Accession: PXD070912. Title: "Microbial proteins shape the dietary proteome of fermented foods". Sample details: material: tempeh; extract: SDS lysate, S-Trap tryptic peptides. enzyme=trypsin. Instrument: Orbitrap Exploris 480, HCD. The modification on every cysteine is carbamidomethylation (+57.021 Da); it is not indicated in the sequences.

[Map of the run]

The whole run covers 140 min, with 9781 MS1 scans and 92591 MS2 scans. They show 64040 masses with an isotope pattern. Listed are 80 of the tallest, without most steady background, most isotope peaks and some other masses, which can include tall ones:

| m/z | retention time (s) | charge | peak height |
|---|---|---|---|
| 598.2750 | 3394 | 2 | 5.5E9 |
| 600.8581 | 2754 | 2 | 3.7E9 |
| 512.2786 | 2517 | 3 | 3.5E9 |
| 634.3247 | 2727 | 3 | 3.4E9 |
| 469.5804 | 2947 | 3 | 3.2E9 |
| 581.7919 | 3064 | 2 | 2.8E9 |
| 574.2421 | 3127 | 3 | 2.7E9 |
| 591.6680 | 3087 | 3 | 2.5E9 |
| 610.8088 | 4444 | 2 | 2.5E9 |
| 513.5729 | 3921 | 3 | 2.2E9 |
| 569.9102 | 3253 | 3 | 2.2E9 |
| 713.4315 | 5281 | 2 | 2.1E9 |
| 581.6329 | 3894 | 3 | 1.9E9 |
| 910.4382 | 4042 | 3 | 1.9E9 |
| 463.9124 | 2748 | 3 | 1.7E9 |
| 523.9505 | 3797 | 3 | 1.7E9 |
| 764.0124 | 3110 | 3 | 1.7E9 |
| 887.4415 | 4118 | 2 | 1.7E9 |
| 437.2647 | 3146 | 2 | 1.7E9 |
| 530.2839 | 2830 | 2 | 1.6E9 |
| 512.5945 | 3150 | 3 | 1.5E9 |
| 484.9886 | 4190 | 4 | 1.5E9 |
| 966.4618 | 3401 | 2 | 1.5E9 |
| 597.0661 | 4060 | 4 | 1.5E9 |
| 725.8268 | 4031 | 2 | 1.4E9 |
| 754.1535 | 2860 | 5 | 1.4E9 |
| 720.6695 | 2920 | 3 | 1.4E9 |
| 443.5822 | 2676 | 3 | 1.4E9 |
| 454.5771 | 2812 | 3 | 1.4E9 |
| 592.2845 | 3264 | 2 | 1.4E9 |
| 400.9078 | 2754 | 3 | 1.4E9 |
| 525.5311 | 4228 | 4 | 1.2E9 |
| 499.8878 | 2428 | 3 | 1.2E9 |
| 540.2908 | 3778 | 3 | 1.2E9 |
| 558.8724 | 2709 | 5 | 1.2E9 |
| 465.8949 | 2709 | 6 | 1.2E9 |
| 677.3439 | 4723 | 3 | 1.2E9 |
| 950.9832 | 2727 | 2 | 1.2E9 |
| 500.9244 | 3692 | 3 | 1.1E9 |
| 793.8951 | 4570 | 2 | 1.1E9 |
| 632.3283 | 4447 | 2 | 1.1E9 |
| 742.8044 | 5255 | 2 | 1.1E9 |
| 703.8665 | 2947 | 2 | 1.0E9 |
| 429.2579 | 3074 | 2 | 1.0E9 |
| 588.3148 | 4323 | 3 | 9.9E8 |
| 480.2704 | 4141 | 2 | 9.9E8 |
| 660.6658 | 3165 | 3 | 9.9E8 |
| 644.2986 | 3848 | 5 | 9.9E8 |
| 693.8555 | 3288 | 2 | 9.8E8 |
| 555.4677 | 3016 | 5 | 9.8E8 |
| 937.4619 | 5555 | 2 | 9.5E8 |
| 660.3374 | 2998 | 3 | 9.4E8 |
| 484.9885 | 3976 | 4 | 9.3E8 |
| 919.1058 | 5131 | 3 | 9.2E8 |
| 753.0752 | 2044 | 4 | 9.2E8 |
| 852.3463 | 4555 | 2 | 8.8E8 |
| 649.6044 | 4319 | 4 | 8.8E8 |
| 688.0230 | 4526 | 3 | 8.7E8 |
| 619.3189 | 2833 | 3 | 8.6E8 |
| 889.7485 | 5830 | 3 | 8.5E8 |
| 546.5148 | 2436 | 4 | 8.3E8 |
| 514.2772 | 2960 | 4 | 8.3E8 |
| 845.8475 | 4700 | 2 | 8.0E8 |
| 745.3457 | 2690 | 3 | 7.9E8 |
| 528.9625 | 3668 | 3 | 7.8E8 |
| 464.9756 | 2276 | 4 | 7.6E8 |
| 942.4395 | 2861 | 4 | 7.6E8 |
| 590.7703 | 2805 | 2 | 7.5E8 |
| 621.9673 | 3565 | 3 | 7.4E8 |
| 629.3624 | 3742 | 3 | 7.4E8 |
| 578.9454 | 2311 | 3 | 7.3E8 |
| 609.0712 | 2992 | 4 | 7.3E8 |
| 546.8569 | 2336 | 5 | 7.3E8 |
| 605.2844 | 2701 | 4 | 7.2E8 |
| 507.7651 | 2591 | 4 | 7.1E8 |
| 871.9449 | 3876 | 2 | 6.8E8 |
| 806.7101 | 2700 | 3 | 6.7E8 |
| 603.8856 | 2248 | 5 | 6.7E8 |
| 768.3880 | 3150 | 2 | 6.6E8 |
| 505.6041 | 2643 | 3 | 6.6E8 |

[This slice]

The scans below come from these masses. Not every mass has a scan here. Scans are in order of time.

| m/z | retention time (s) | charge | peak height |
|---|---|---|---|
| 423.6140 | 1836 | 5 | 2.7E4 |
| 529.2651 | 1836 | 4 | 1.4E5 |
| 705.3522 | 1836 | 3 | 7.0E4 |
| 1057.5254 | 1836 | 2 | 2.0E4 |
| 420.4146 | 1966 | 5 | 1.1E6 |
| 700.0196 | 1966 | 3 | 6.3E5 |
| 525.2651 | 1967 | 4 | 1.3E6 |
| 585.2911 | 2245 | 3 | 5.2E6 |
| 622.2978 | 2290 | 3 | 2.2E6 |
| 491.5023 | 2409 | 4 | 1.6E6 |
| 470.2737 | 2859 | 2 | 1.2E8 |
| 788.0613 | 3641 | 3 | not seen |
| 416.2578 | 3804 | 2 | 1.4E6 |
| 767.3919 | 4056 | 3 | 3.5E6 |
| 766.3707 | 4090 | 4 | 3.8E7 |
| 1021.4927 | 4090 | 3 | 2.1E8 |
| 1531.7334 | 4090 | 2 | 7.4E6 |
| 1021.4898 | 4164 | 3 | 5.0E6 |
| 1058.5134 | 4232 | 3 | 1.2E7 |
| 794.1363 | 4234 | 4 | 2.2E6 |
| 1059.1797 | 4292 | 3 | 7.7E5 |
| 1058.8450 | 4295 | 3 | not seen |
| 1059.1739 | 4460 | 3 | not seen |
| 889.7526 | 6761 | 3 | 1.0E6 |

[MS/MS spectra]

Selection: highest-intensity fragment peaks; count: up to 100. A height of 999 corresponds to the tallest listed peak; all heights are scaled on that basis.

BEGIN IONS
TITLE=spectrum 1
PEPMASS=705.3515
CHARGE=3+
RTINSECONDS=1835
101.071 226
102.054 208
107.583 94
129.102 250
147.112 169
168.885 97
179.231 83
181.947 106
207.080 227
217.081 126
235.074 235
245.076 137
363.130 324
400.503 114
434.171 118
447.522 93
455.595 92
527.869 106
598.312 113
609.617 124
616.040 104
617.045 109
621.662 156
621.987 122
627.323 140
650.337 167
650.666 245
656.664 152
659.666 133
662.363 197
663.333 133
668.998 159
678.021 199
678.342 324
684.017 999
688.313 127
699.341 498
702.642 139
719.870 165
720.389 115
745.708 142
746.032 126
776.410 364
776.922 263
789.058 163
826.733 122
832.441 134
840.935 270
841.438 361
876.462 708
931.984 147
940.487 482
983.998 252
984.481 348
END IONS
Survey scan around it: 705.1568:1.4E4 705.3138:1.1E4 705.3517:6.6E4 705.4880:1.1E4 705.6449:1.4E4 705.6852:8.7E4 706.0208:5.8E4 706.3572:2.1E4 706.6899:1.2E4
Peak labels: y1 +K at 147.112, y11^2 at 598.312, y12^2 +K at 662.363, y13^2 +D at 719.870, y14^2 +L at 776.410, y15^2 +E at 840.935, y16^2 +A at 876.462, y17^2 +Q at 940.487, y17^3 at 627.323, y18^2 +S at 983.998, b2 +M[Oxidation]S at 235.074, b3 +Q at 363.130, b4 +A at 434.171, b18^2 at 984.481, y1-H2O at 129.102, y15-NH3^2 at 832.441, y17-NH3^2 at 931.984, a2 at 207.080, prec-CH4SO^3 at 684.017, prec-H2O^3 at 699.341, immonium Q at 101.071, immonium E at 102.054, y15^2 iso1 at 841.438
Possible identities:
1) M[Oxidation]SQAELDKQAARQHNTAAK (confidence 99%)

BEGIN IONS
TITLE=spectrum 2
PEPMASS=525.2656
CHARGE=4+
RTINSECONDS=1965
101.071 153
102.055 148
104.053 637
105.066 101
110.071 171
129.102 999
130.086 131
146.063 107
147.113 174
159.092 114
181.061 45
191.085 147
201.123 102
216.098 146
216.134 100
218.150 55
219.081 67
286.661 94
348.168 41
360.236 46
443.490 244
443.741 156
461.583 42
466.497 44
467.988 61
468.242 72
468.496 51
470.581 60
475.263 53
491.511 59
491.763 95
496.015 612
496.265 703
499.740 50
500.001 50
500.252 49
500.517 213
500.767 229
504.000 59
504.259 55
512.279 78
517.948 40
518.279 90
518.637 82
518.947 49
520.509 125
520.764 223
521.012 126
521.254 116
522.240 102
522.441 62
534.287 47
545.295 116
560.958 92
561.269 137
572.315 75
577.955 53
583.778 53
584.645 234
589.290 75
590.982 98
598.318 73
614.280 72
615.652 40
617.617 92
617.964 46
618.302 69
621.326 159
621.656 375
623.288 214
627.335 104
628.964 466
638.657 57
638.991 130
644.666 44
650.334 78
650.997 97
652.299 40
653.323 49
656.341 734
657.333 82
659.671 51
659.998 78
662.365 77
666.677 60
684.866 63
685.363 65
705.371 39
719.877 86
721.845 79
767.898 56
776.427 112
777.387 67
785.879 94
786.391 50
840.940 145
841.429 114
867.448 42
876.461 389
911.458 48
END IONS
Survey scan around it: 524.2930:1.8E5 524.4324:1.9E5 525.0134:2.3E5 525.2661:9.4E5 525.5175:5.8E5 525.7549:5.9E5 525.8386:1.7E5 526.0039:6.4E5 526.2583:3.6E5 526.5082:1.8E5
Relative to scan 1, the neutral mass is about 16.00 Da lighter. Recurring here: scan 1's y1, y11^2, y12^2, y13^2, y14^2, y15^2, y16^2 and y17^3. Shifted by that mass: that scan's b2 to 219.081.
Peak labels: y1 +K at 147.113, y2 +A at 218.150, y10^2 at 534.287, y11^2 +Q at 598.318, y12^2 +K at 662.365, y13^2 +D at 719.877, y14^2 +L at 776.427, y14^3 at 517.948, y15^2 +E at 840.940, y15^3 at 560.958, y16^2 +A at 876.461, y16^3 at 584.645, y17^3 +Q at 627.335, y18^3 +S at 656.341, b2 +MS at 219.081, y1-H2O at 129.102, y1-NH3 at 130.086, y2-NH3 at 201.123, y14-NH3^2 at 767.898, y16-H2O^2 at 867.448, a2 at 191.085, prec-H2O^4 at 520.764, prec-NH3^4 at 521.012, immonium Q at 101.071, immonium E at 102.055, immonium M at 104.053, immonium H at 110.071
Possible identities:
1) MSQAELDKQAARQHNTAAK (confidence 99%)

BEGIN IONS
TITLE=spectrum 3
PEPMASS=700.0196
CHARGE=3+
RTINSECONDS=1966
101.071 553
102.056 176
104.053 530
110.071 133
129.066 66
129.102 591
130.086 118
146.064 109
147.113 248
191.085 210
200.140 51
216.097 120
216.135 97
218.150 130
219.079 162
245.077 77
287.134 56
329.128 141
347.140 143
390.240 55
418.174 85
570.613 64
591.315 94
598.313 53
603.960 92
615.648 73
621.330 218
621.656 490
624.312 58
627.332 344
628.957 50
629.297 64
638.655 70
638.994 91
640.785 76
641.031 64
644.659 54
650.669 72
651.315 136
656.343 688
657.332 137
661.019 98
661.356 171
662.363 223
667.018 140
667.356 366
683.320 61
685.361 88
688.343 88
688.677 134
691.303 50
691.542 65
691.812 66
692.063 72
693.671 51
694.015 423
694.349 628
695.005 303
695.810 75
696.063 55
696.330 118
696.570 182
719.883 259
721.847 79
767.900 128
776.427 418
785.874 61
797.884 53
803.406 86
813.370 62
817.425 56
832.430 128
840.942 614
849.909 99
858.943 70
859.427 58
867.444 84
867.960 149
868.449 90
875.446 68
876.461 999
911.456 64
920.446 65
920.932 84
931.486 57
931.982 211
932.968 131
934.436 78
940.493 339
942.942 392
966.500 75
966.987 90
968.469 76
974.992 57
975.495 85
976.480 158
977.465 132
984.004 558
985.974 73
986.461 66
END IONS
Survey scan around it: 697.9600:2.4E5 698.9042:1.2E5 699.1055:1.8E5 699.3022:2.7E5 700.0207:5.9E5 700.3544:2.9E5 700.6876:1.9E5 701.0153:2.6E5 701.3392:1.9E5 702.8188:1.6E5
Same neutral mass as scan 2, in a different charge state and at about the same time. Shared peaks include scan 2's y11^2, y12^2, y13^2, y14^2, y15^2, y16^2, y17^3 and y18^3.
Peak labels: y1 +K at 147.113, y2 +A at 218.150, y4 +TA at 390.240, y11^2 at 598.313, y12^2 +K at 662.363, y13^2 +D at 719.883, y14^2 +L at 776.427, y15^2 +E at 840.942, y16^2 +A at 876.461, y17^2 +Q at 940.493, y17^3 at 627.332, y18^2 +S at 984.004, y18^3 at 656.343, b2 +MS at 219.079, b3 +Q at 347.140, b4 +A at 418.174, b14^2 at 797.884, b18^2 at 976.480, y1-H2O at 129.102, y1-NH3 at 130.086, y2-H2O at 200.140, y6-NH3 at 624.312, y14-NH3^2 at 767.900, y15-NH3^2 at 832.430, y16-H2O^2 at 867.444, y16-NH3^2 at 867.960, y17-H2O^2 at 931.486, y17-NH3^2 at 931.982, y18-H2O^2 at 974.992, y18-NH3^2 at 975.495, b3-H2O at 329.128, a2 at 191.085, prec-H2O^3 at 694.015, prec-NH3^3 at 694.349, internal SQ at 216.097, internal SQA at 287.134, immonium Q at 101.071, immonium E at 102.056, immonium M at 104.053, immonium H at 110.071
Possible identities:
1) MSQAELDKQAARQHNTAAK (confidence 99%)

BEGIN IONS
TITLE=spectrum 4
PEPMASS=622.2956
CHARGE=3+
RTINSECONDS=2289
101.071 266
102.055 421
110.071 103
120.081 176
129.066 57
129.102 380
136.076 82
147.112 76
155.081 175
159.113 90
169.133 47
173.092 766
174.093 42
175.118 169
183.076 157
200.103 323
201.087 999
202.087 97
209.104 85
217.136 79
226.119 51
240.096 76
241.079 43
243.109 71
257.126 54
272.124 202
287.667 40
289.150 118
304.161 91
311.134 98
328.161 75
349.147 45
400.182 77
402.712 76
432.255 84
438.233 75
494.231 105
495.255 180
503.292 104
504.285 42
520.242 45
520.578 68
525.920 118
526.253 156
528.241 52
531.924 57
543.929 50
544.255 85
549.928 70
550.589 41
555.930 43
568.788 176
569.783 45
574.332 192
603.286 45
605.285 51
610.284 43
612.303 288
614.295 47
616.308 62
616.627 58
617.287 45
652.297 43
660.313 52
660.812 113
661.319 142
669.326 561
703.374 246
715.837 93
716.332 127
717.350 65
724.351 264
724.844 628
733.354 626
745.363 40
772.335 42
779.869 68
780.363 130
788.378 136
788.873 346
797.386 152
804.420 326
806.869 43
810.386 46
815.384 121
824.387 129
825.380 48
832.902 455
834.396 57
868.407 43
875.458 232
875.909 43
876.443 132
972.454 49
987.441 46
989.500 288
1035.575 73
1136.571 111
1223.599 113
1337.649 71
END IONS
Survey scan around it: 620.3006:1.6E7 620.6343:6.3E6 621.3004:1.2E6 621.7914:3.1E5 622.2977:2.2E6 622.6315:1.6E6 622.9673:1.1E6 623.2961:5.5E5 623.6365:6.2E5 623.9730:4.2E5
Peak labels: y1 +R at 175.118, y2 +E at 304.161, y3 +K at 432.255, y4 +A at 503.292, y5 +A at 574.332, y5^2 at 287.667, y6 +E at 703.374, y7 +T at 804.420, y7^2 at 402.712, y8 +A at 875.458, y8^2 at 438.233, y9 +N at 989.500, y9^2 at 495.255, y10 +F at 1136.571, y10^2 at 568.788, y11 +S at 1223.599, y11^2 at 612.303, y12 +N at 1337.649, y12^2 at 669.326, y13^2 +Q at 733.354, y14^2 +Q at 797.386, y14^3 at 531.924, y15^2 +A at 832.902, b2 +AE at 201.087, b3 +A at 272.124, b4 +Q at 400.182, b5 +Q at 528.241, y12-H2O^2 at 660.313, y12-NH3^2 at 660.812, y13-H2O^2 at 724.351, y13-NH3^2 at 724.844, y14-H2O^2 at 788.378, y14-NH3^2 at 788.873, y15-NH3^2 at 824.387, b2-H2O at 183.076, a2 at 173.092, prec-NH3^3 at 616.627, internal AQ at 200.103, internal QN at 243.109, internal QQ at 257.126, internal AQQ at 328.161, internal NSF at 349.147, immonium Q at 101.071, immonium E at 102.055, immonium F at 120.081, b2 iso1 at 202.087, y12-NH3^2 iso1 at 661.319
Possible identities:
1) AEAQQNSFNATEAAKER (confidence 99%)

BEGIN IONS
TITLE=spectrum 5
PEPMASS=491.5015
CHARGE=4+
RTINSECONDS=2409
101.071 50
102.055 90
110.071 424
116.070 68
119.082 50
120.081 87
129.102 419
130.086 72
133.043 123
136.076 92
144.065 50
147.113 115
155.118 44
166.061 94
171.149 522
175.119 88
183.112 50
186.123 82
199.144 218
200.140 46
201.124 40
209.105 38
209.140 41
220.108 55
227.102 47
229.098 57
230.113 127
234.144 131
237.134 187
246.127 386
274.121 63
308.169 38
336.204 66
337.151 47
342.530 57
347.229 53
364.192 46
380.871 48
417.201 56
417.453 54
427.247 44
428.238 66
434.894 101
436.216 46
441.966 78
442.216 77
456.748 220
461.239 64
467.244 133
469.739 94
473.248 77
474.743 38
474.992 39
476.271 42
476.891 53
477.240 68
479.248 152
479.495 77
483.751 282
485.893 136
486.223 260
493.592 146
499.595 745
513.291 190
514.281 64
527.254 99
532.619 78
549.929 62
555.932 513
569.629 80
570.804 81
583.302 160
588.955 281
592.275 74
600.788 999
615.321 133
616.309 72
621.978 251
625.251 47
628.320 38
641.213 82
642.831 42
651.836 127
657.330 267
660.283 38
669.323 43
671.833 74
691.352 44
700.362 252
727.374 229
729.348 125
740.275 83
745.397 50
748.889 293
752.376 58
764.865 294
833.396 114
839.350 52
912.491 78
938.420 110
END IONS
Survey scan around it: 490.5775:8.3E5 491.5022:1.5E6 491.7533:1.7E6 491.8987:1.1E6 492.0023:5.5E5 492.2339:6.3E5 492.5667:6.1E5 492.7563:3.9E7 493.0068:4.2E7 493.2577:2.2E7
Peak labels: y1 +K at 147.113, y2 +S at 234.144, y3 +L at 347.229, y4 +E at 476.271, y7 +GGH at 727.374, y7^2 at 364.192, y8^2 +K at 428.238, y9 +G at 912.491, y9^2 at 456.748, y10^2 +L at 513.291, y10^3 at 342.530, y11^2 +D at 570.804, y11^3 at 380.871, y12^2 +D at 628.320, y13^2 +S at 671.833, y14^2 +D at 729.348, y15^2 +A at 764.865, y16^2 +H at 833.396, y16^3 at 555.932, y16^4 at 417.201, y17^3 +V at 588.955, y17^4 at 441.966, y18^3 +V at 621.978, b2 +VV at 199.144, b9 at 938.420, y1-H2O at 129.102, y1-NH3 at 130.086, a2 at 171.149, internal VHA at 308.169, internal VVH at 336.204, immonium E at 102.055, immonium H at 110.071, y16^4 iso1 at 417.453, y17^4 iso1 at 442.216
Possible identities:
1) VVVHADSDDLGKGGHELSK (confidence 99%)

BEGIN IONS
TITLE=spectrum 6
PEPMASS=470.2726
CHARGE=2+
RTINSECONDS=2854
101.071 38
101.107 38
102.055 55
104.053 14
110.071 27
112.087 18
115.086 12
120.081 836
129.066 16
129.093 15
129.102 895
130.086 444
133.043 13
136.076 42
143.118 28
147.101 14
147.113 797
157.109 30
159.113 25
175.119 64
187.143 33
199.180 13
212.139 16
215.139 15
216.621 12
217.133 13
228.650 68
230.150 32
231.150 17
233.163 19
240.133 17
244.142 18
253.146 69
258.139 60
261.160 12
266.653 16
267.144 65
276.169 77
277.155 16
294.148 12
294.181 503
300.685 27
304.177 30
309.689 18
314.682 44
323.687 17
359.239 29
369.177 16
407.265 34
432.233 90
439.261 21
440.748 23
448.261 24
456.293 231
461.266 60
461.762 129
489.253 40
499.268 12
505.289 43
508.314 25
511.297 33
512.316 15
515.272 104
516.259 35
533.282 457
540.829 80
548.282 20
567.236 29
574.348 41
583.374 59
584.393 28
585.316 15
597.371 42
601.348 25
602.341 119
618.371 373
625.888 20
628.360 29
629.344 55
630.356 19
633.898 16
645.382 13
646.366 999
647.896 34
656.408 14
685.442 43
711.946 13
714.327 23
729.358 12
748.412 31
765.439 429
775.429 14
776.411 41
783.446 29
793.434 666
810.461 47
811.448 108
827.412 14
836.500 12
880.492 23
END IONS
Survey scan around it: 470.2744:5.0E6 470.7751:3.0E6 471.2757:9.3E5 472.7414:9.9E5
Peak labels: y1 +K at 147.113, y2 +F at 294.181, y3 +L at 407.265, y4 +T at 508.314, y6 +FQ at 783.446, b2 +RF at 304.177, b3 +Q at 432.233, b4 +T at 533.282, b4^2 at 267.144, b5 +L at 646.366, b5^2 at 323.687, b6 +F at 793.434, y1-H2O at 129.102, y1-NH3 at 130.086, y2-H2O at 276.169, y2-NH3 at 277.155, b4-H2O at 515.272, b4-NH3 at 516.259, b4-H2O^2 at 258.139, b5-H2O at 628.360, b5-NH3 at 629.344, b5-H2O^2 at 314.682, b6-H2O at 775.429, b6-NH3 at 776.411, a4 at 505.289, a5 at 618.371, a6 at 765.439, prec-H2O^2 at 461.266, prec-NH3^2 at 461.762, internal TL-CO at 187.143, internal TL at 215.139, internal LF-CO at 233.163, internal LF at 261.160, immonium Q at 101.071, immonium K at 101.107, immonium R-NH3 at 112.087, immonium F at 120.081
Possible identities:
1) RFQTLFK (confidence 99%)

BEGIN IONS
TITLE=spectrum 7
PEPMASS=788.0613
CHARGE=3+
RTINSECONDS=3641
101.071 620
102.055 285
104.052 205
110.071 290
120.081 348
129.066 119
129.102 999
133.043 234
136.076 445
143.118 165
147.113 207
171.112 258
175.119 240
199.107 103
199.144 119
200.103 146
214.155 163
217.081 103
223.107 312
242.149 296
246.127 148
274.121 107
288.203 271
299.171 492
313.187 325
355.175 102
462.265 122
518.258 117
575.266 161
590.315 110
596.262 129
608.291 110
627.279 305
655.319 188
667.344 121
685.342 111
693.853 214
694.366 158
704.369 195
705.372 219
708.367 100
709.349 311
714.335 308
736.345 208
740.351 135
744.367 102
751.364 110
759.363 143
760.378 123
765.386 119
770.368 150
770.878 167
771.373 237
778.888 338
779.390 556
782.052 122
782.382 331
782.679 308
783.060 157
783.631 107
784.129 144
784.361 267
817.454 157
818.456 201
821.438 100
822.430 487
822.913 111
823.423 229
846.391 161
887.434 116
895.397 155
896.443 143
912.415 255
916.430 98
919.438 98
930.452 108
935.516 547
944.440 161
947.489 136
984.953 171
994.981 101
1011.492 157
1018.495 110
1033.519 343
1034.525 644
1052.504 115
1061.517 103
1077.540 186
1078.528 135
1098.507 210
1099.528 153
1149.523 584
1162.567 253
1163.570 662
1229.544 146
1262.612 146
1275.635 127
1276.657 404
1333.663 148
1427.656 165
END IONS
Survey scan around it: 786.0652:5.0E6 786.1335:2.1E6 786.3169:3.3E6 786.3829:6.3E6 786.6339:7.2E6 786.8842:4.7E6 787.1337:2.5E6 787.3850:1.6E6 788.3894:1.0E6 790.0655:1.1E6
Peak labels: y1 +K at 147.113, y5 at 518.258, y6 +H at 655.319, y7 +E at 784.361, y8 +Q at 912.415, y9 +V at 1011.492, y10 +S at 1098.507, y11 +M at 1229.544, y13 +PT at 1427.656, y13^2 at 714.335, y14^2 +L at 770.878, b2 +IC at 274.121, b5 +ANH at 596.262, b6 +L at 709.349, b6^2 at 355.175, b7 +I at 822.430, b8 +L at 935.516, y1-H2O at 129.102, y8-NH3 at 895.397, b12-H2O at 1333.663, b12-H2O^2 at 667.344, b20-H2O^2 at 1099.528, a2 at 246.127, prec-H2O^3 at 782.052, prec-NH3^3 at 782.382, immonium Q at 101.071, immonium E at 102.055, immonium M at 104.052, immonium H at 110.071, immonium C(cam) at 133.043, y14^2 iso1 at 771.373
Possible identities:
1) ICANHLILPTMSVQEHAGNEK (confidence 99%)

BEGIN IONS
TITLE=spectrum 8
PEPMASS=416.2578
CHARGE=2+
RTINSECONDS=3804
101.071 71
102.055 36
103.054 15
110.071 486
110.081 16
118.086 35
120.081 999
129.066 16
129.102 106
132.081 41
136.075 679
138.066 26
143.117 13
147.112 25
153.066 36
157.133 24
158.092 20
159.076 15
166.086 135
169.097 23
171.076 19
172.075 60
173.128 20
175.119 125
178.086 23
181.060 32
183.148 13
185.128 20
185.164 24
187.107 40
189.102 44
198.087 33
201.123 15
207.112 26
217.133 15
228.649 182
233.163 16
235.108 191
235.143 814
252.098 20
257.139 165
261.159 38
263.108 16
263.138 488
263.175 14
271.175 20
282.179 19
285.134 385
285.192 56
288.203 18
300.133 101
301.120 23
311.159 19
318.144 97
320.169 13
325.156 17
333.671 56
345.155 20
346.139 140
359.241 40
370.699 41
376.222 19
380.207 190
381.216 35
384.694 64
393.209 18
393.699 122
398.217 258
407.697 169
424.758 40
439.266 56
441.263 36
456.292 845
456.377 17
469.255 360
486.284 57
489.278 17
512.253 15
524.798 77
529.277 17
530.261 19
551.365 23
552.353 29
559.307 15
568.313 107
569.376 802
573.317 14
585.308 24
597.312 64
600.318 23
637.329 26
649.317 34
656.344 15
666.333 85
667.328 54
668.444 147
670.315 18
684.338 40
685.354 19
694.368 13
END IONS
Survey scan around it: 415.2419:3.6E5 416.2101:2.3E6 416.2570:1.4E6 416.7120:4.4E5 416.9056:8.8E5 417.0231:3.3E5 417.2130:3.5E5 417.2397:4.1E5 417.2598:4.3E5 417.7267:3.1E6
Peak labels: y1 +R at 175.119, y2 +I at 288.203, y3 +A at 359.241, y4 +P at 456.292, y4^2 at 228.649, y5 +L at 569.376, y5^2 at 285.192, y6 +V at 668.444, b2 +YV at 263.138, b3 +L at 376.222, y1-NH3 at 158.092, y2-NH3 at 271.175, y4-NH3 at 439.266, y5-NH3 at 552.353, a2 at 235.143, internal AI-CO at 157.133, internal PA at 169.097, internal AI at 185.128, internal LPA at 282.179, immonium Y at 136.075
Possible identities:
1) YVLPAIR (confidence 99%)

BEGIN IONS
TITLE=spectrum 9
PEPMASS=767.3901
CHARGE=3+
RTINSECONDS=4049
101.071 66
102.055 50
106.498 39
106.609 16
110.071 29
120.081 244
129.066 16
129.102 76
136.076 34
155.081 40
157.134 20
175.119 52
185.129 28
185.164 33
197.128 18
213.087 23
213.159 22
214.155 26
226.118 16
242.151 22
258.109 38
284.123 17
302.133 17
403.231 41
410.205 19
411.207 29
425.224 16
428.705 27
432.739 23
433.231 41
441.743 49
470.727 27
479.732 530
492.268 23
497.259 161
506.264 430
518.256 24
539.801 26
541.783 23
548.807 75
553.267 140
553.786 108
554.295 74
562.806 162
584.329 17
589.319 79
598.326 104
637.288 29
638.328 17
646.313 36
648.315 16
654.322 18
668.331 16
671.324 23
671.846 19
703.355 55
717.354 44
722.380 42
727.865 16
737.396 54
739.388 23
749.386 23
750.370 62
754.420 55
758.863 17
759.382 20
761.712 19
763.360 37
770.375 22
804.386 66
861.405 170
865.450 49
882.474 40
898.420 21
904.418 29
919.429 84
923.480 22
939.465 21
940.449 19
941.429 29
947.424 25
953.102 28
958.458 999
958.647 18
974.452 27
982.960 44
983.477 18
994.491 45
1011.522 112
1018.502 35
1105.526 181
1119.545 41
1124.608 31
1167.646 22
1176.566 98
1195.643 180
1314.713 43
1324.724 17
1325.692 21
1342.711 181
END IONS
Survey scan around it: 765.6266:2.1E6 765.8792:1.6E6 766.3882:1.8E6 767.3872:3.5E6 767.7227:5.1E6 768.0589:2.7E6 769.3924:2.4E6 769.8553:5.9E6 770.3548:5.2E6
Peak labels: y1 +R at 175.119, y3 +VE at 403.231, y4 +D at 518.256, y5 +Q at 646.313, y6 +A at 717.354, y7 +S at 804.386, y8 +G at 861.405, y9 +P at 958.458, y9^2 at 479.732, y10 +F at 1105.526, y10^2 at 553.267, y11 +A at 1176.566, b2 +QI at 242.151, b6 at 754.420, b7 +Q at 882.474, b7^2 at 441.743, b8 +E at 1011.522, b8^2 at 506.264, b9 +L at 1124.608, b9^2 at 562.806, b10 +A at 1195.643, b10^2 at 598.326, b11 +F at 1342.711, y9-H2O at 940.449, y9-NH3 at 941.429, y9-H2O^2 at 470.727, b5-NH3 at 638.328, b6-NH3 at 737.396, b7-NH3 at 865.450, b7-H2O^2 at 432.739, b7-NH3^2 at 433.231, b8-NH3 at 994.491, b8-H2O^2 at 497.259, b9-NH3^2 at 554.295, b10-H2O^2 at 589.319, b11-NH3 at 1325.692, a1 at 101.071, a2 at 214.155, a10 at 1167.646, a11 at 1314.713, prec-NH3^3 at 761.712, internal PG at 155.081, internal LA-CO at 157.134, internal LA at 185.129, internal QE at 258.109, immonium E at 102.055, immonium F at 120.081
Possible identities:
1) QIERQVQELAFPGSAQDVER (confidence 99%)

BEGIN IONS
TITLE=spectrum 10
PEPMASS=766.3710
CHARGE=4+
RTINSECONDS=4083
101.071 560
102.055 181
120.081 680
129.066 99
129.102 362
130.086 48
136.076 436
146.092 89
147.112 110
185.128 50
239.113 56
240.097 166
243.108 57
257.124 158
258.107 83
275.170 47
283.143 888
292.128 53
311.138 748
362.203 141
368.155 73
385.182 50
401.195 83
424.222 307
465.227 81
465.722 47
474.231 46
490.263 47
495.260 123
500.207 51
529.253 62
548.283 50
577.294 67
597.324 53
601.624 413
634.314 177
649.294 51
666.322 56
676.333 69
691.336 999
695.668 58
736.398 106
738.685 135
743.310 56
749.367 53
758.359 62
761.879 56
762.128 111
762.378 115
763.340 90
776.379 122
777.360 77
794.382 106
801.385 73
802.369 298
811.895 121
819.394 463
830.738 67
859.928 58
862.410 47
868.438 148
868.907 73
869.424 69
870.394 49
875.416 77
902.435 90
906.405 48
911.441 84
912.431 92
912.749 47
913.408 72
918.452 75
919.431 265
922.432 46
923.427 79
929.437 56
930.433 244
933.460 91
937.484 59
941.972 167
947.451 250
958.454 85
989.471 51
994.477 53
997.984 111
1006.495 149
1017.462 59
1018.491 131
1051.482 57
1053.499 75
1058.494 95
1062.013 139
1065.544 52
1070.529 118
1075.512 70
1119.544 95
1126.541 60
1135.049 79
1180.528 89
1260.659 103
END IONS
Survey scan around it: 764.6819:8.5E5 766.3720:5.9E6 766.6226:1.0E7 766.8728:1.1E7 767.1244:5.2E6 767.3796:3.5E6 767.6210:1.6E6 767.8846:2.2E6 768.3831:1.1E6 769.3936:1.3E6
Peak labels: y1 +K at 147.112, y2 +Q at 275.170, y3 +S at 362.203, y4 +Q at 490.263, y5 +S at 577.294, y6 +G at 634.314, y7 +G at 691.336, y8 +Q at 819.394, y9 +Q at 947.451, y9^2 at 474.231, y10 +Q at 1075.512, y14^2 at 811.895, y15^2 +L at 868.438, y16^2 +F at 941.972, y17^2 +E at 1006.495, y18^2 +Q at 1070.529, y19^2 +E at 1135.049, b2 +FY at 311.138, b3 +L at 424.222, b4 +A at 495.260, b6 +GN at 666.322, b7 +Q at 794.382, b8 +E at 923.427, b9 +Q at 1051.482, b10 +E at 1180.528, b16^2 at 994.477, y1-H2O at 129.102, y1-NH3 at 130.086, y8-H2O at 801.385, y8-NH3 at 802.369, y8-H2O^2 at 401.195, y9-H2O at 929.437, y9-NH3 at 930.433, y9-H2O^2 at 465.227, y10-H2O^2 at 529.253, y15-NH3^2 at 859.928, y16-NH3^2 at 933.460, y17-NH3^2 at 997.984, y18-NH3^2 at 1062.013, y19-NH3^2 at 1126.541, b6-NH3 at 649.294, b7-NH3 at 777.360, b8-NH3 at 906.405, a2 at 283.143, internal AG at 129.066, internal LA at 185.128, internal QE-H2O at 240.097, internal NQ at 243.108, internal QQ at 257.124, internal QE at 258.107, internal YQ at 292.128, internal QQQ at 385.182, internal NQEQ at 500.207, internal KYQQ at 548.283, immonium Q at 101.071, immonium E at 102.055, immonium F at 120.081, immonium Y at 136.076
Possible identities:
1) FYLAGNQEQEFLKYQQQQQGGSQSQK (confidence 99%)

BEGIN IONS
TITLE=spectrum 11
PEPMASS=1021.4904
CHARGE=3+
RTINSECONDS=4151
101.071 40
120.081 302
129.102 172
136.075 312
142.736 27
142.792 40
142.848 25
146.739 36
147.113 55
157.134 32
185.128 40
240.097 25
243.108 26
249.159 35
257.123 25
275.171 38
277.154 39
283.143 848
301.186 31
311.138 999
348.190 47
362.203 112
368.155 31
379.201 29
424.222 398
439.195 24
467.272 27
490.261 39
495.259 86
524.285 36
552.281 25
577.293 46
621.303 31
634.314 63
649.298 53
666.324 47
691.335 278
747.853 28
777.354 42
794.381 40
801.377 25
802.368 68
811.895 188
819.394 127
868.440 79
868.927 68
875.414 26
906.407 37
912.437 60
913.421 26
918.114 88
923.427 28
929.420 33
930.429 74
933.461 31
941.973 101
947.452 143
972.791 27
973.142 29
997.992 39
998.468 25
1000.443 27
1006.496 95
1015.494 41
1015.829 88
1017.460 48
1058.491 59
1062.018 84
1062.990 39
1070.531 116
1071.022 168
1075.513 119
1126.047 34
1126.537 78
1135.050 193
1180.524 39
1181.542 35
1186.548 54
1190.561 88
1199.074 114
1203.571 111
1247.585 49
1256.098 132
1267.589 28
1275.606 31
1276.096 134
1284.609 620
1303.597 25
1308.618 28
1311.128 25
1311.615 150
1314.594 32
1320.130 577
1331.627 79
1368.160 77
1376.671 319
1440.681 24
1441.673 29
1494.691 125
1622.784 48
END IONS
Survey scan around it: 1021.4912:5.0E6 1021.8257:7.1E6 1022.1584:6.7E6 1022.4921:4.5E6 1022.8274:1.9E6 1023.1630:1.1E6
Same neutral mass as scan 10, at another charge. The peaks in common include scan 10's y9, y10, y14^2, y15^2, y16^2, y17^2, y18^2 and y19^2.
Peak labels: y1 +K at 147.113, y2 +Q at 275.171, y3 +S at 362.203, y4 +Q at 490.261, y5 +S at 577.293, y6 +G at 634.314, y7 +G at 691.335, y8 +Q at 819.394, y9 +Q at 947.452, y10 +Q at 1075.513, y11 +Q at 1203.571, y12 +Q at 1331.627, y13 +Y at 1494.691, y13^2 at 747.853, y14 +K at 1622.784, y14^2 at 811.895, y15^2 +L at 868.440, y16^2 +F at 941.973, y17^2 +E at 1006.496, y18^2 +Q at 1070.531, y19^2 +E at 1135.050, y20^2 +Q at 1199.074, y21^2 +N at 1256.098, y22^2 +G at 1284.609, y23^2 +A at 1320.130, y24^2 +L at 1376.671, y24^3 at 918.114, b2 +FY at 311.138, b3 +L at 424.222, b4 +A at 495.259, b5 +G at 552.281, b6 +N at 666.324, b7 +Q at 794.381, b8 +E at 923.427, b10 +QE at 1180.524, b12 +FL at 1440.681, y1-H2O at 129.102, y8-H2O at 801.377, y8-NH3 at 802.368, y9-NH3 at 930.429, y12-NH3 at 1314.594, y16-NH3^2 at 933.461, y18-NH3^2 at 1062.018, y19-H2O^2 at 1126.047, y19-NH3^2 at 1126.537, y20-NH3^2 at 1190.561, y21-NH3^2 at 1247.585, y22-H2O^2 at 1275.606, y22-NH3^2 at 1276.096, y23-H2O^2 at 1311.128, y23-NH3^2 at 1311.615, y24-NH3^2 at 1368.160, b6-NH3 at 649.298, b7-NH3 at 777.354, a2 at 283.143, a5 at 524.285, prec-H2O^3 at 1015.494, internal LA-CO at 157.134, internal LA at 185.128, internal NQ at 243.108, internal YL-CO at 249.159, internal QQ at 257.123, internal YL at 277.154, internal YLA at 348.190, immonium Q at 101.071, immonium F at 120.081, immonium Y at 136.075, prec-H2O^3 iso1 at 1015.829, b12 iso1 at 1441.673
Possible identities:
1) FYLAGNQEQEFLKYQQQQQGGSQSQK (confidence 99%)

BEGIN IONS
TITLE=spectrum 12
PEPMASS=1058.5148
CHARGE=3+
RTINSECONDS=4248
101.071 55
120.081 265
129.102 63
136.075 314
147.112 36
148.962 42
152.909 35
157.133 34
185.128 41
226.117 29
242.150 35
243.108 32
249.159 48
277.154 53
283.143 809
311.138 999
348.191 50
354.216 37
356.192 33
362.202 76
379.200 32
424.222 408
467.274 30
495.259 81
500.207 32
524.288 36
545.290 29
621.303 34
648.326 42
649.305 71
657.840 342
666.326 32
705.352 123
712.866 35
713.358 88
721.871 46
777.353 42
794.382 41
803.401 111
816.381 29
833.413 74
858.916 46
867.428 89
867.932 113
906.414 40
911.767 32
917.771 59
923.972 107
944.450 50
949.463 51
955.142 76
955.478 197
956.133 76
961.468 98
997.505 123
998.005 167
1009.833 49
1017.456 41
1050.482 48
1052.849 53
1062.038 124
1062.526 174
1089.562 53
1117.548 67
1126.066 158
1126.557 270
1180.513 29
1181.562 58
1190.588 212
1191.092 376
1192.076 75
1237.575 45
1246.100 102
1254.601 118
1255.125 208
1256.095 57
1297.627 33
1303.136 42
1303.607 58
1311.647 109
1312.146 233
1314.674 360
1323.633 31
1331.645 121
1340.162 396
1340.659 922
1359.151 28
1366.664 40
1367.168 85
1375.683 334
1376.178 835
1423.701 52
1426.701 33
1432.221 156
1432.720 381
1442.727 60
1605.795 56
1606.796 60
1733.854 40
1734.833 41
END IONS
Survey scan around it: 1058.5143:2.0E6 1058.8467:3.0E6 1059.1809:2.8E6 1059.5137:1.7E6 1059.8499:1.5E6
Peak labels: y1 +K at 147.112, y3 +SQ at 362.202, y6 +GTQ at 648.326, y7 +G at 705.352, y8 +Q at 833.413, y9 +Q at 961.468, y10 +K at 1089.562, y10^2 at 545.290, y12 +PQ at 1314.674, y12^2 at 657.840, y13 +Q at 1442.727, y13^2 at 721.871, y14 +Y at 1605.795, y14^2 at 803.401, y15 +Q at 1733.854, y15^2 at 867.428, y16^2 +L at 923.972, y17^2 +F at 997.505, y18^2 +E at 1062.038, y19^2 +Q at 1126.066, y20^2 +E at 1190.588, y21^2 +Q at 1254.601, y25^3 at 955.142, b2 +FY at 311.138, b3 +L at 424.222, b4 +A at 495.259, b6 +GN at 666.326, b7 +Q at 794.382, b10 +EQE at 1180.513, y1-H2O at 129.102, y8-NH3 at 816.381, y9-NH3 at 944.450, y13-H2O^2 at 712.866, y13-NH3^2 at 713.358, y15-NH3^2 at 858.916, y19-NH3^2 at 1117.548, y20-H2O^2 at 1181.562, y21-NH3^2 at 1246.100, y24-H2O^2 at 1366.664, b7-NH3 at 777.353, a2 at 283.143, internal LA-CO at 157.133, internal LA at 185.128, internal QP at 226.117, internal LQ at 242.150, internal NQ at 243.108, internal YL-CO at 249.159, internal YL at 277.154, internal YLA at 348.191, internal PQK at 354.216, internal LAGN at 356.192, internal NQEQ at 500.207, immonium Q at 101.071, immonium F at 120.081, immonium Y at 136.075, y15^2 iso1 at 867.932, y25^3 iso1 at 955.478, y17^2 iso1 at 998.005, y20^2 iso1 at 1191.092, y24-H2O^2 iso1 at 1367.168, y14 iso1 at 1606.796
Possible identities:
1) FYLAGNQEQEFLQYQPQKQQGGTQSQK (confidence 99%)

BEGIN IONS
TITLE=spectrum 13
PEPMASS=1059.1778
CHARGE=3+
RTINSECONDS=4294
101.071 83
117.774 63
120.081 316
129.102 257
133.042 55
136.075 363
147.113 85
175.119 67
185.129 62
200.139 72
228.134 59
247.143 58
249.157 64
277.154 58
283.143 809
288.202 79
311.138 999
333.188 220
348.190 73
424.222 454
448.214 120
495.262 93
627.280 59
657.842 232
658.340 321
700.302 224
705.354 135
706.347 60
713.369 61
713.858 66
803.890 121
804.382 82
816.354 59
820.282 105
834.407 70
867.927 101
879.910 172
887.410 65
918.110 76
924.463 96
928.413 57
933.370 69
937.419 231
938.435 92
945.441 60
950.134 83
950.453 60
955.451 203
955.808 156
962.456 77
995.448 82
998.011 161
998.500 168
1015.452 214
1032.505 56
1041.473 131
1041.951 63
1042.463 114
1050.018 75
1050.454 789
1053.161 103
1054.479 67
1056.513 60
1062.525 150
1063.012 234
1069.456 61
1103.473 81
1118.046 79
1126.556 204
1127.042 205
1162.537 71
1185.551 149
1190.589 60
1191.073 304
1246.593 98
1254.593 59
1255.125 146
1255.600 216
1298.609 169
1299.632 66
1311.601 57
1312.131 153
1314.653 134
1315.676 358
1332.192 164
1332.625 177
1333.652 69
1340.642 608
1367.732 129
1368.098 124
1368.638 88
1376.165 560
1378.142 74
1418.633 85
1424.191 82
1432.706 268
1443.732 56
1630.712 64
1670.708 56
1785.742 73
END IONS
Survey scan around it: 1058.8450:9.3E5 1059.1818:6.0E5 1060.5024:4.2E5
Peak labels: y1 +K at 147.113, y7 at 706.347, y8 +Q at 834.407, y9 +Q at 962.456, y12 +PQK at 1315.676, y12^2 at 658.340, y13 +Q at 1443.732, y14^2 +Y at 803.890, y15^2 +Q at 867.927, y16^2 +L at 924.463, y17^2 +F at 998.011, y18^2 +E at 1062.525, y19^2 +Q at 1126.556, y20^2 +E at 1191.073, y21^2 +Q at 1255.125, y22^2 +N at 1312.131, y23^2 +G at 1340.642, y24^2 +A at 1376.165, y25^2 +L at 1432.706, b2 +FY at 311.138, b3 +L at 424.222, b4 +A at 495.262, y1-H2O at 129.102, y9-NH3 at 945.441, y12-NH3 at 1298.609, y13-H2O^2 at 713.369, y13-NH3^2 at 713.858, y19-NH3^2 at 1118.046, y21-NH3^2 at 1246.593, y25-NH3^2 at 1424.191, b10-H2O at 1162.537, b21-H2O^2 at 1254.593, b23-H2O^2 at 1333.652, a2 at 283.143, prec-NH3^3 at 1053.161, internal LA at 185.129, internal YL at 277.154, immonium Q at 101.071, immonium F at 120.081, immonium Y at 136.075
Possible identities:
1) FYLAGNQEQEFLQYQPQKQQGGTQ[Deamidated]SQK at M+1 (confidence 90%)

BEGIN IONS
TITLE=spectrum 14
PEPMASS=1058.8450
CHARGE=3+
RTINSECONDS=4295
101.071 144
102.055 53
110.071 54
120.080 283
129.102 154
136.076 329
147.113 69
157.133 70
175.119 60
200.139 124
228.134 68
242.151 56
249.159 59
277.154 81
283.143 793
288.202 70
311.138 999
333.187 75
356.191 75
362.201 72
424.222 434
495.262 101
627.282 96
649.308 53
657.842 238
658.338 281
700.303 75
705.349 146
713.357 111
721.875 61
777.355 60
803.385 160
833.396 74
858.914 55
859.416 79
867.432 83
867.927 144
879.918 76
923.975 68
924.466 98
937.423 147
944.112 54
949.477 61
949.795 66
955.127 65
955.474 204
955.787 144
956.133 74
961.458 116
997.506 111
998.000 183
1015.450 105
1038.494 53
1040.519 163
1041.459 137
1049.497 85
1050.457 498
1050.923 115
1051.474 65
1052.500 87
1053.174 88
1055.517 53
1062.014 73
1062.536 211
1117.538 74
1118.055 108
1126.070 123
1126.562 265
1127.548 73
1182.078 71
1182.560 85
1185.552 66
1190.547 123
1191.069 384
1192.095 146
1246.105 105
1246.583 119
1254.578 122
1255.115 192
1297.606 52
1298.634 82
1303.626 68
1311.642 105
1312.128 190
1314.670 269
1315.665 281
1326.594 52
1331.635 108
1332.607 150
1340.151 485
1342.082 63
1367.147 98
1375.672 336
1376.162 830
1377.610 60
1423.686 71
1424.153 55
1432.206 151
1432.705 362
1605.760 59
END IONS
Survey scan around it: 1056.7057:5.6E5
Peak labels: y1 +K at 147.113, y3 +SQ at 362.201, y7 at 705.349, y8 +Q at 833.396, y9 +Q at 961.458, y12 +PQK at 1314.670, y12^2 at 657.842, y13^2 +Q at 721.875, y15^2 +Q[Deamidated]Y at 867.927, y16^2 +L at 924.466, y17^2 +F at 998.000, y18^2 +E at 1062.536, y19^2 +Q at 1126.562, y20^2 +E at 1191.069, y21^2 +Q at 1255.115, y22^2 +N at 1312.128, y24^2 +AG at 1376.162, y25^2 +L at 1432.705, b2 +FY at 311.138, b3 +L at 424.222, b4 +A at 495.262, b9 at 1051.474, y1-H2O at 129.102, y13-NH3^2 at 713.357, y15-H2O^2 at 858.914, y15-NH3^2 at 859.416, y19-H2O^2 at 1117.538, y19-NH3^2 at 1118.055, y20-H2O^2 at 1182.078, y20-NH3^2 at 1182.560, y21-H2O^2 at 1246.105, y21-NH3^2 at 1246.583, y22-NH3^2 at 1303.626, y23-H2O^2 at 1331.635, y24-H2O^2 at 1367.147, y25-H2O^2 at 1423.686, y25-NH3^2 at 1424.153, b6-NH3 at 649.308, b7-NH3 at 777.355, a2 at 283.143, prec-NH3^3 at 1053.174, internal LAG at 242.151, internal YL-CO at 249.159, internal YL at 277.154, internal LAGN at 356.191, immonium Q at 101.071, immonium E at 102.055, immonium F at 120.080, immonium Y at 136.076, y12^2 iso1 at 658.338, y12 iso1 at 1315.665
Possible identities:
1) FYLAGNQEQEFLQ[Deamidated]YQPQKQQGGTQSQK (confidence 35%)
2) FYLAGNQEQEFLQYQPQ[Deamidated]KQQGGTQSQK (confidence 25%)
3) FYLAGNQEQEFLQYQPQKQQGGTQSQK at M+1 (confidence 10%)
4) FYLAGNQEQEFLQYQ[Deamidated]PQKQQGGTQSQK (confidence 10%)

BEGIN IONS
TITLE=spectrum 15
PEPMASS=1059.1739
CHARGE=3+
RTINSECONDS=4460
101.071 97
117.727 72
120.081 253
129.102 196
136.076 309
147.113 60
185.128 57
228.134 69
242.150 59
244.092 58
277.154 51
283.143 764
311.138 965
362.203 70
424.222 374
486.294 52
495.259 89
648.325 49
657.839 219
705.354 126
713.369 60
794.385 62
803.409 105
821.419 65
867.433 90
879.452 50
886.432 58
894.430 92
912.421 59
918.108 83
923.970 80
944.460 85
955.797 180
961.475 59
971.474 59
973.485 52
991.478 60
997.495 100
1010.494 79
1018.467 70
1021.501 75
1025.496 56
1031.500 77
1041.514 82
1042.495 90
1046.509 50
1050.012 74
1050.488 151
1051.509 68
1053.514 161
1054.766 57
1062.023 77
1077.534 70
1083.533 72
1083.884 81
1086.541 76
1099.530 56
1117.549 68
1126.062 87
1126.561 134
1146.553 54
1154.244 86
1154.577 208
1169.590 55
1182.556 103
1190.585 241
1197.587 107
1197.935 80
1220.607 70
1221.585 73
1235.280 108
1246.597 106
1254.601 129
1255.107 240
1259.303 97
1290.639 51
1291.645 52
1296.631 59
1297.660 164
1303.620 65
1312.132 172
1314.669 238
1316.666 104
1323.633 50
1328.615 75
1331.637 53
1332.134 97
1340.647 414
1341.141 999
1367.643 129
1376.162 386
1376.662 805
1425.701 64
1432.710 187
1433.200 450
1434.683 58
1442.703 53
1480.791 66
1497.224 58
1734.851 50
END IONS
Peak labels: y1 +K at 147.113, y3 +SQ at 362.203, y6 +GTQ at 648.325, y7 +G at 705.354, y9 +QQ at 961.475, y12 +PQK at 1314.669, y12^2 at 657.839, y14^2 +YQ at 803.409, y15^2 +Q at 867.433, y16^2 +L at 923.970, y17^2 +F at 997.495, y18^2 +E at 1062.023, y19^2 +Q at 1126.062, y20^2 +E at 1190.585, y21^2 +Q at 1254.601, y22^2 +N[Deamidated] at 1312.132, y23^2 +G at 1340.647, y24^2 +A at 1376.162, y25^2 +L at 1432.710, b2 +FY at 311.138, b3 +L at 424.222, b4 +A at 495.259, y1-H2O at 129.102, y9-NH3 at 944.460, y12-NH3 at 1297.660, y13-NH3 at 1425.701, y13-NH3^2 at 713.369, y14-H2O^2 at 794.385, y18-NH3^2 at 1053.514, y19-NH3^2 at 1117.549, y22-NH3^2 at 1303.620, y23-H2O^2 at 1331.637, y23-NH3^2 at 1332.134, y24-NH3^2 at 1367.643, b21-H2O^2 at 1255.107, a2 at 283.143, internal LA at 185.128, internal LQ at 242.150, internal N[Deamidated]Q at 244.092, internal YL at 277.154, immonium Q at 101.071, immonium F at 120.081, immonium Y at 136.076, y19^2 iso1 at 1126.561, y23^2 iso1 at 1341.141, y24^2 iso1 at 1376.662, y25^2 iso1 at 1433.200
Possible identities:
1) FYLAGN[Deamidated]QEQEFLQYQPQKQQGGTQSQK at M+1 (confidence 65%)
2) FYLAGNQ[Deamidated]EQEFLQYQPQKQQGGTQSQK at M+1 (confidence 25%)

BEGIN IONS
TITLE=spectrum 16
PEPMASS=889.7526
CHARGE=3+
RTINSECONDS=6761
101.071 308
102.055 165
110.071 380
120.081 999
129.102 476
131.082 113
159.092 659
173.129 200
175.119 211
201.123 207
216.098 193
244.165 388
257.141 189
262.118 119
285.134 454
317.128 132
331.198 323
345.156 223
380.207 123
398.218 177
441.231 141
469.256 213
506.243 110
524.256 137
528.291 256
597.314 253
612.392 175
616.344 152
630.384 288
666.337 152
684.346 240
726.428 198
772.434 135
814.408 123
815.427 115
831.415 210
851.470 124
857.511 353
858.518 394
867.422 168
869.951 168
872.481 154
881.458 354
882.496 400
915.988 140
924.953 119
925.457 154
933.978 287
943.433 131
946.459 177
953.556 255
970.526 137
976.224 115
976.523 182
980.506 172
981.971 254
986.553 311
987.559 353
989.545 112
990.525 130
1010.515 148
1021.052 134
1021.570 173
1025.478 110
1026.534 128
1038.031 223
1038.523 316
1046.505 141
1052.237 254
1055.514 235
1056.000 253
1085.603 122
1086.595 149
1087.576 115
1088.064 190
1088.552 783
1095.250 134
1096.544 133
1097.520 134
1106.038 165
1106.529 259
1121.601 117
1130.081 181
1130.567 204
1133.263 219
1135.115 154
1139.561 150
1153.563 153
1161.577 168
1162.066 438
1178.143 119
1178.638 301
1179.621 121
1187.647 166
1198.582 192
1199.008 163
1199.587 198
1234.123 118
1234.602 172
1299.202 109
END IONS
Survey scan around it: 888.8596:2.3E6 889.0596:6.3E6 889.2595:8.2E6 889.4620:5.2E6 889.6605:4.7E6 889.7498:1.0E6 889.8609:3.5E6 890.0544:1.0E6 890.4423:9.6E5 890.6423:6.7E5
Peak labels: no assignments
Possible identities: unknown
Several fragments fit a peptide of similar m/z: HFLAQSFNTNEDIAEKLQSPDDERKQIVTVEGGLSVISPK, charge 5, m/z 888.86; its peaks: y2 at 244.165, b2 at 285.134, y3 at 331.198, b3 at 398.218, b4 at 469.256, b5 at 597.314, y6 at 630.384, b6 at 684.346, b7 at 831.415, y9 at 857.511, y10 at 986.553, b9 at 1046.505

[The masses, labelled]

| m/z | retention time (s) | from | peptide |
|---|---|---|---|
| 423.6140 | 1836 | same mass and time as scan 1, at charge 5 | M[Oxidation]SQAELDKQAARQHNTAAK |
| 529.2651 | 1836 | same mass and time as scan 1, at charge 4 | M[Oxidation]SQAELDKQAARQHNTAAK |
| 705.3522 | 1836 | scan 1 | M[Oxidation]SQAELDKQAARQHNTAAK |
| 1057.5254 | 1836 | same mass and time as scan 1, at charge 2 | M[Oxidation]SQAELDKQAARQHNTAAK |
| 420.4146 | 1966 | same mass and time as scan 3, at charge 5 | MSQAELDKQAARQHNTAAK |
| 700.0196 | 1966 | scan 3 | MSQAELDKQAARQHNTAAK |
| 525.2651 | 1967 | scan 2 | MSQAELDKQAARQHNTAAK |
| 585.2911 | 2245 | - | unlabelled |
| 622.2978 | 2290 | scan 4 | AEAQQNSFNATEAAKER |
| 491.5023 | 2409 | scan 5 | VVVHADSDDLGKGGHELSK |
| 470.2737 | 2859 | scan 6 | RFQTLFK |
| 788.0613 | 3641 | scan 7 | ICANHLILPTMSVQEHAGNEK |
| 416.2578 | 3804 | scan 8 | YVLPAIR |
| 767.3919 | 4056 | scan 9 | QIERQVQELAFPGSAQDVER |
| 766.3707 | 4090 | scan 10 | FYLAGNQEQEFLKYQQQQQGGSQSQK |
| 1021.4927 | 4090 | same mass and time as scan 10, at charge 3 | FYLAGNQEQEFLKYQQQQQGGSQSQK |
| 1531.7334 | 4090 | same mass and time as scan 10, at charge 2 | FYLAGNQEQEFLKYQQQQQGGSQSQK |
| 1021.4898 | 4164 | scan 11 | FYLAGNQEQEFLKYQQQQQGGSQSQK |
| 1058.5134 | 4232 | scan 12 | FYLAGNQEQEFLQYQPQKQQGGTQSQK |
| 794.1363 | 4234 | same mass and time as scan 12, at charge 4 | FYLAGNQEQEFLQYQPQKQQGGTQSQK |
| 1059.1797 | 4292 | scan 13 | FYLAGNQEQEFLQYQPQKQQGGTQ[Deamidated]SQK at M+1 |
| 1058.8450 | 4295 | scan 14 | FYLAGNQEQEFLQ[Deamidated]YQPQKQQGGTQSQK (only a guess) |
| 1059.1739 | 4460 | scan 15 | FYLAGN[Deamidated]QEQEFLQYQPQKQQGGTQSQK at M+1 (uncertain) |
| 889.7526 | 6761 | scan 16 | unlabelled |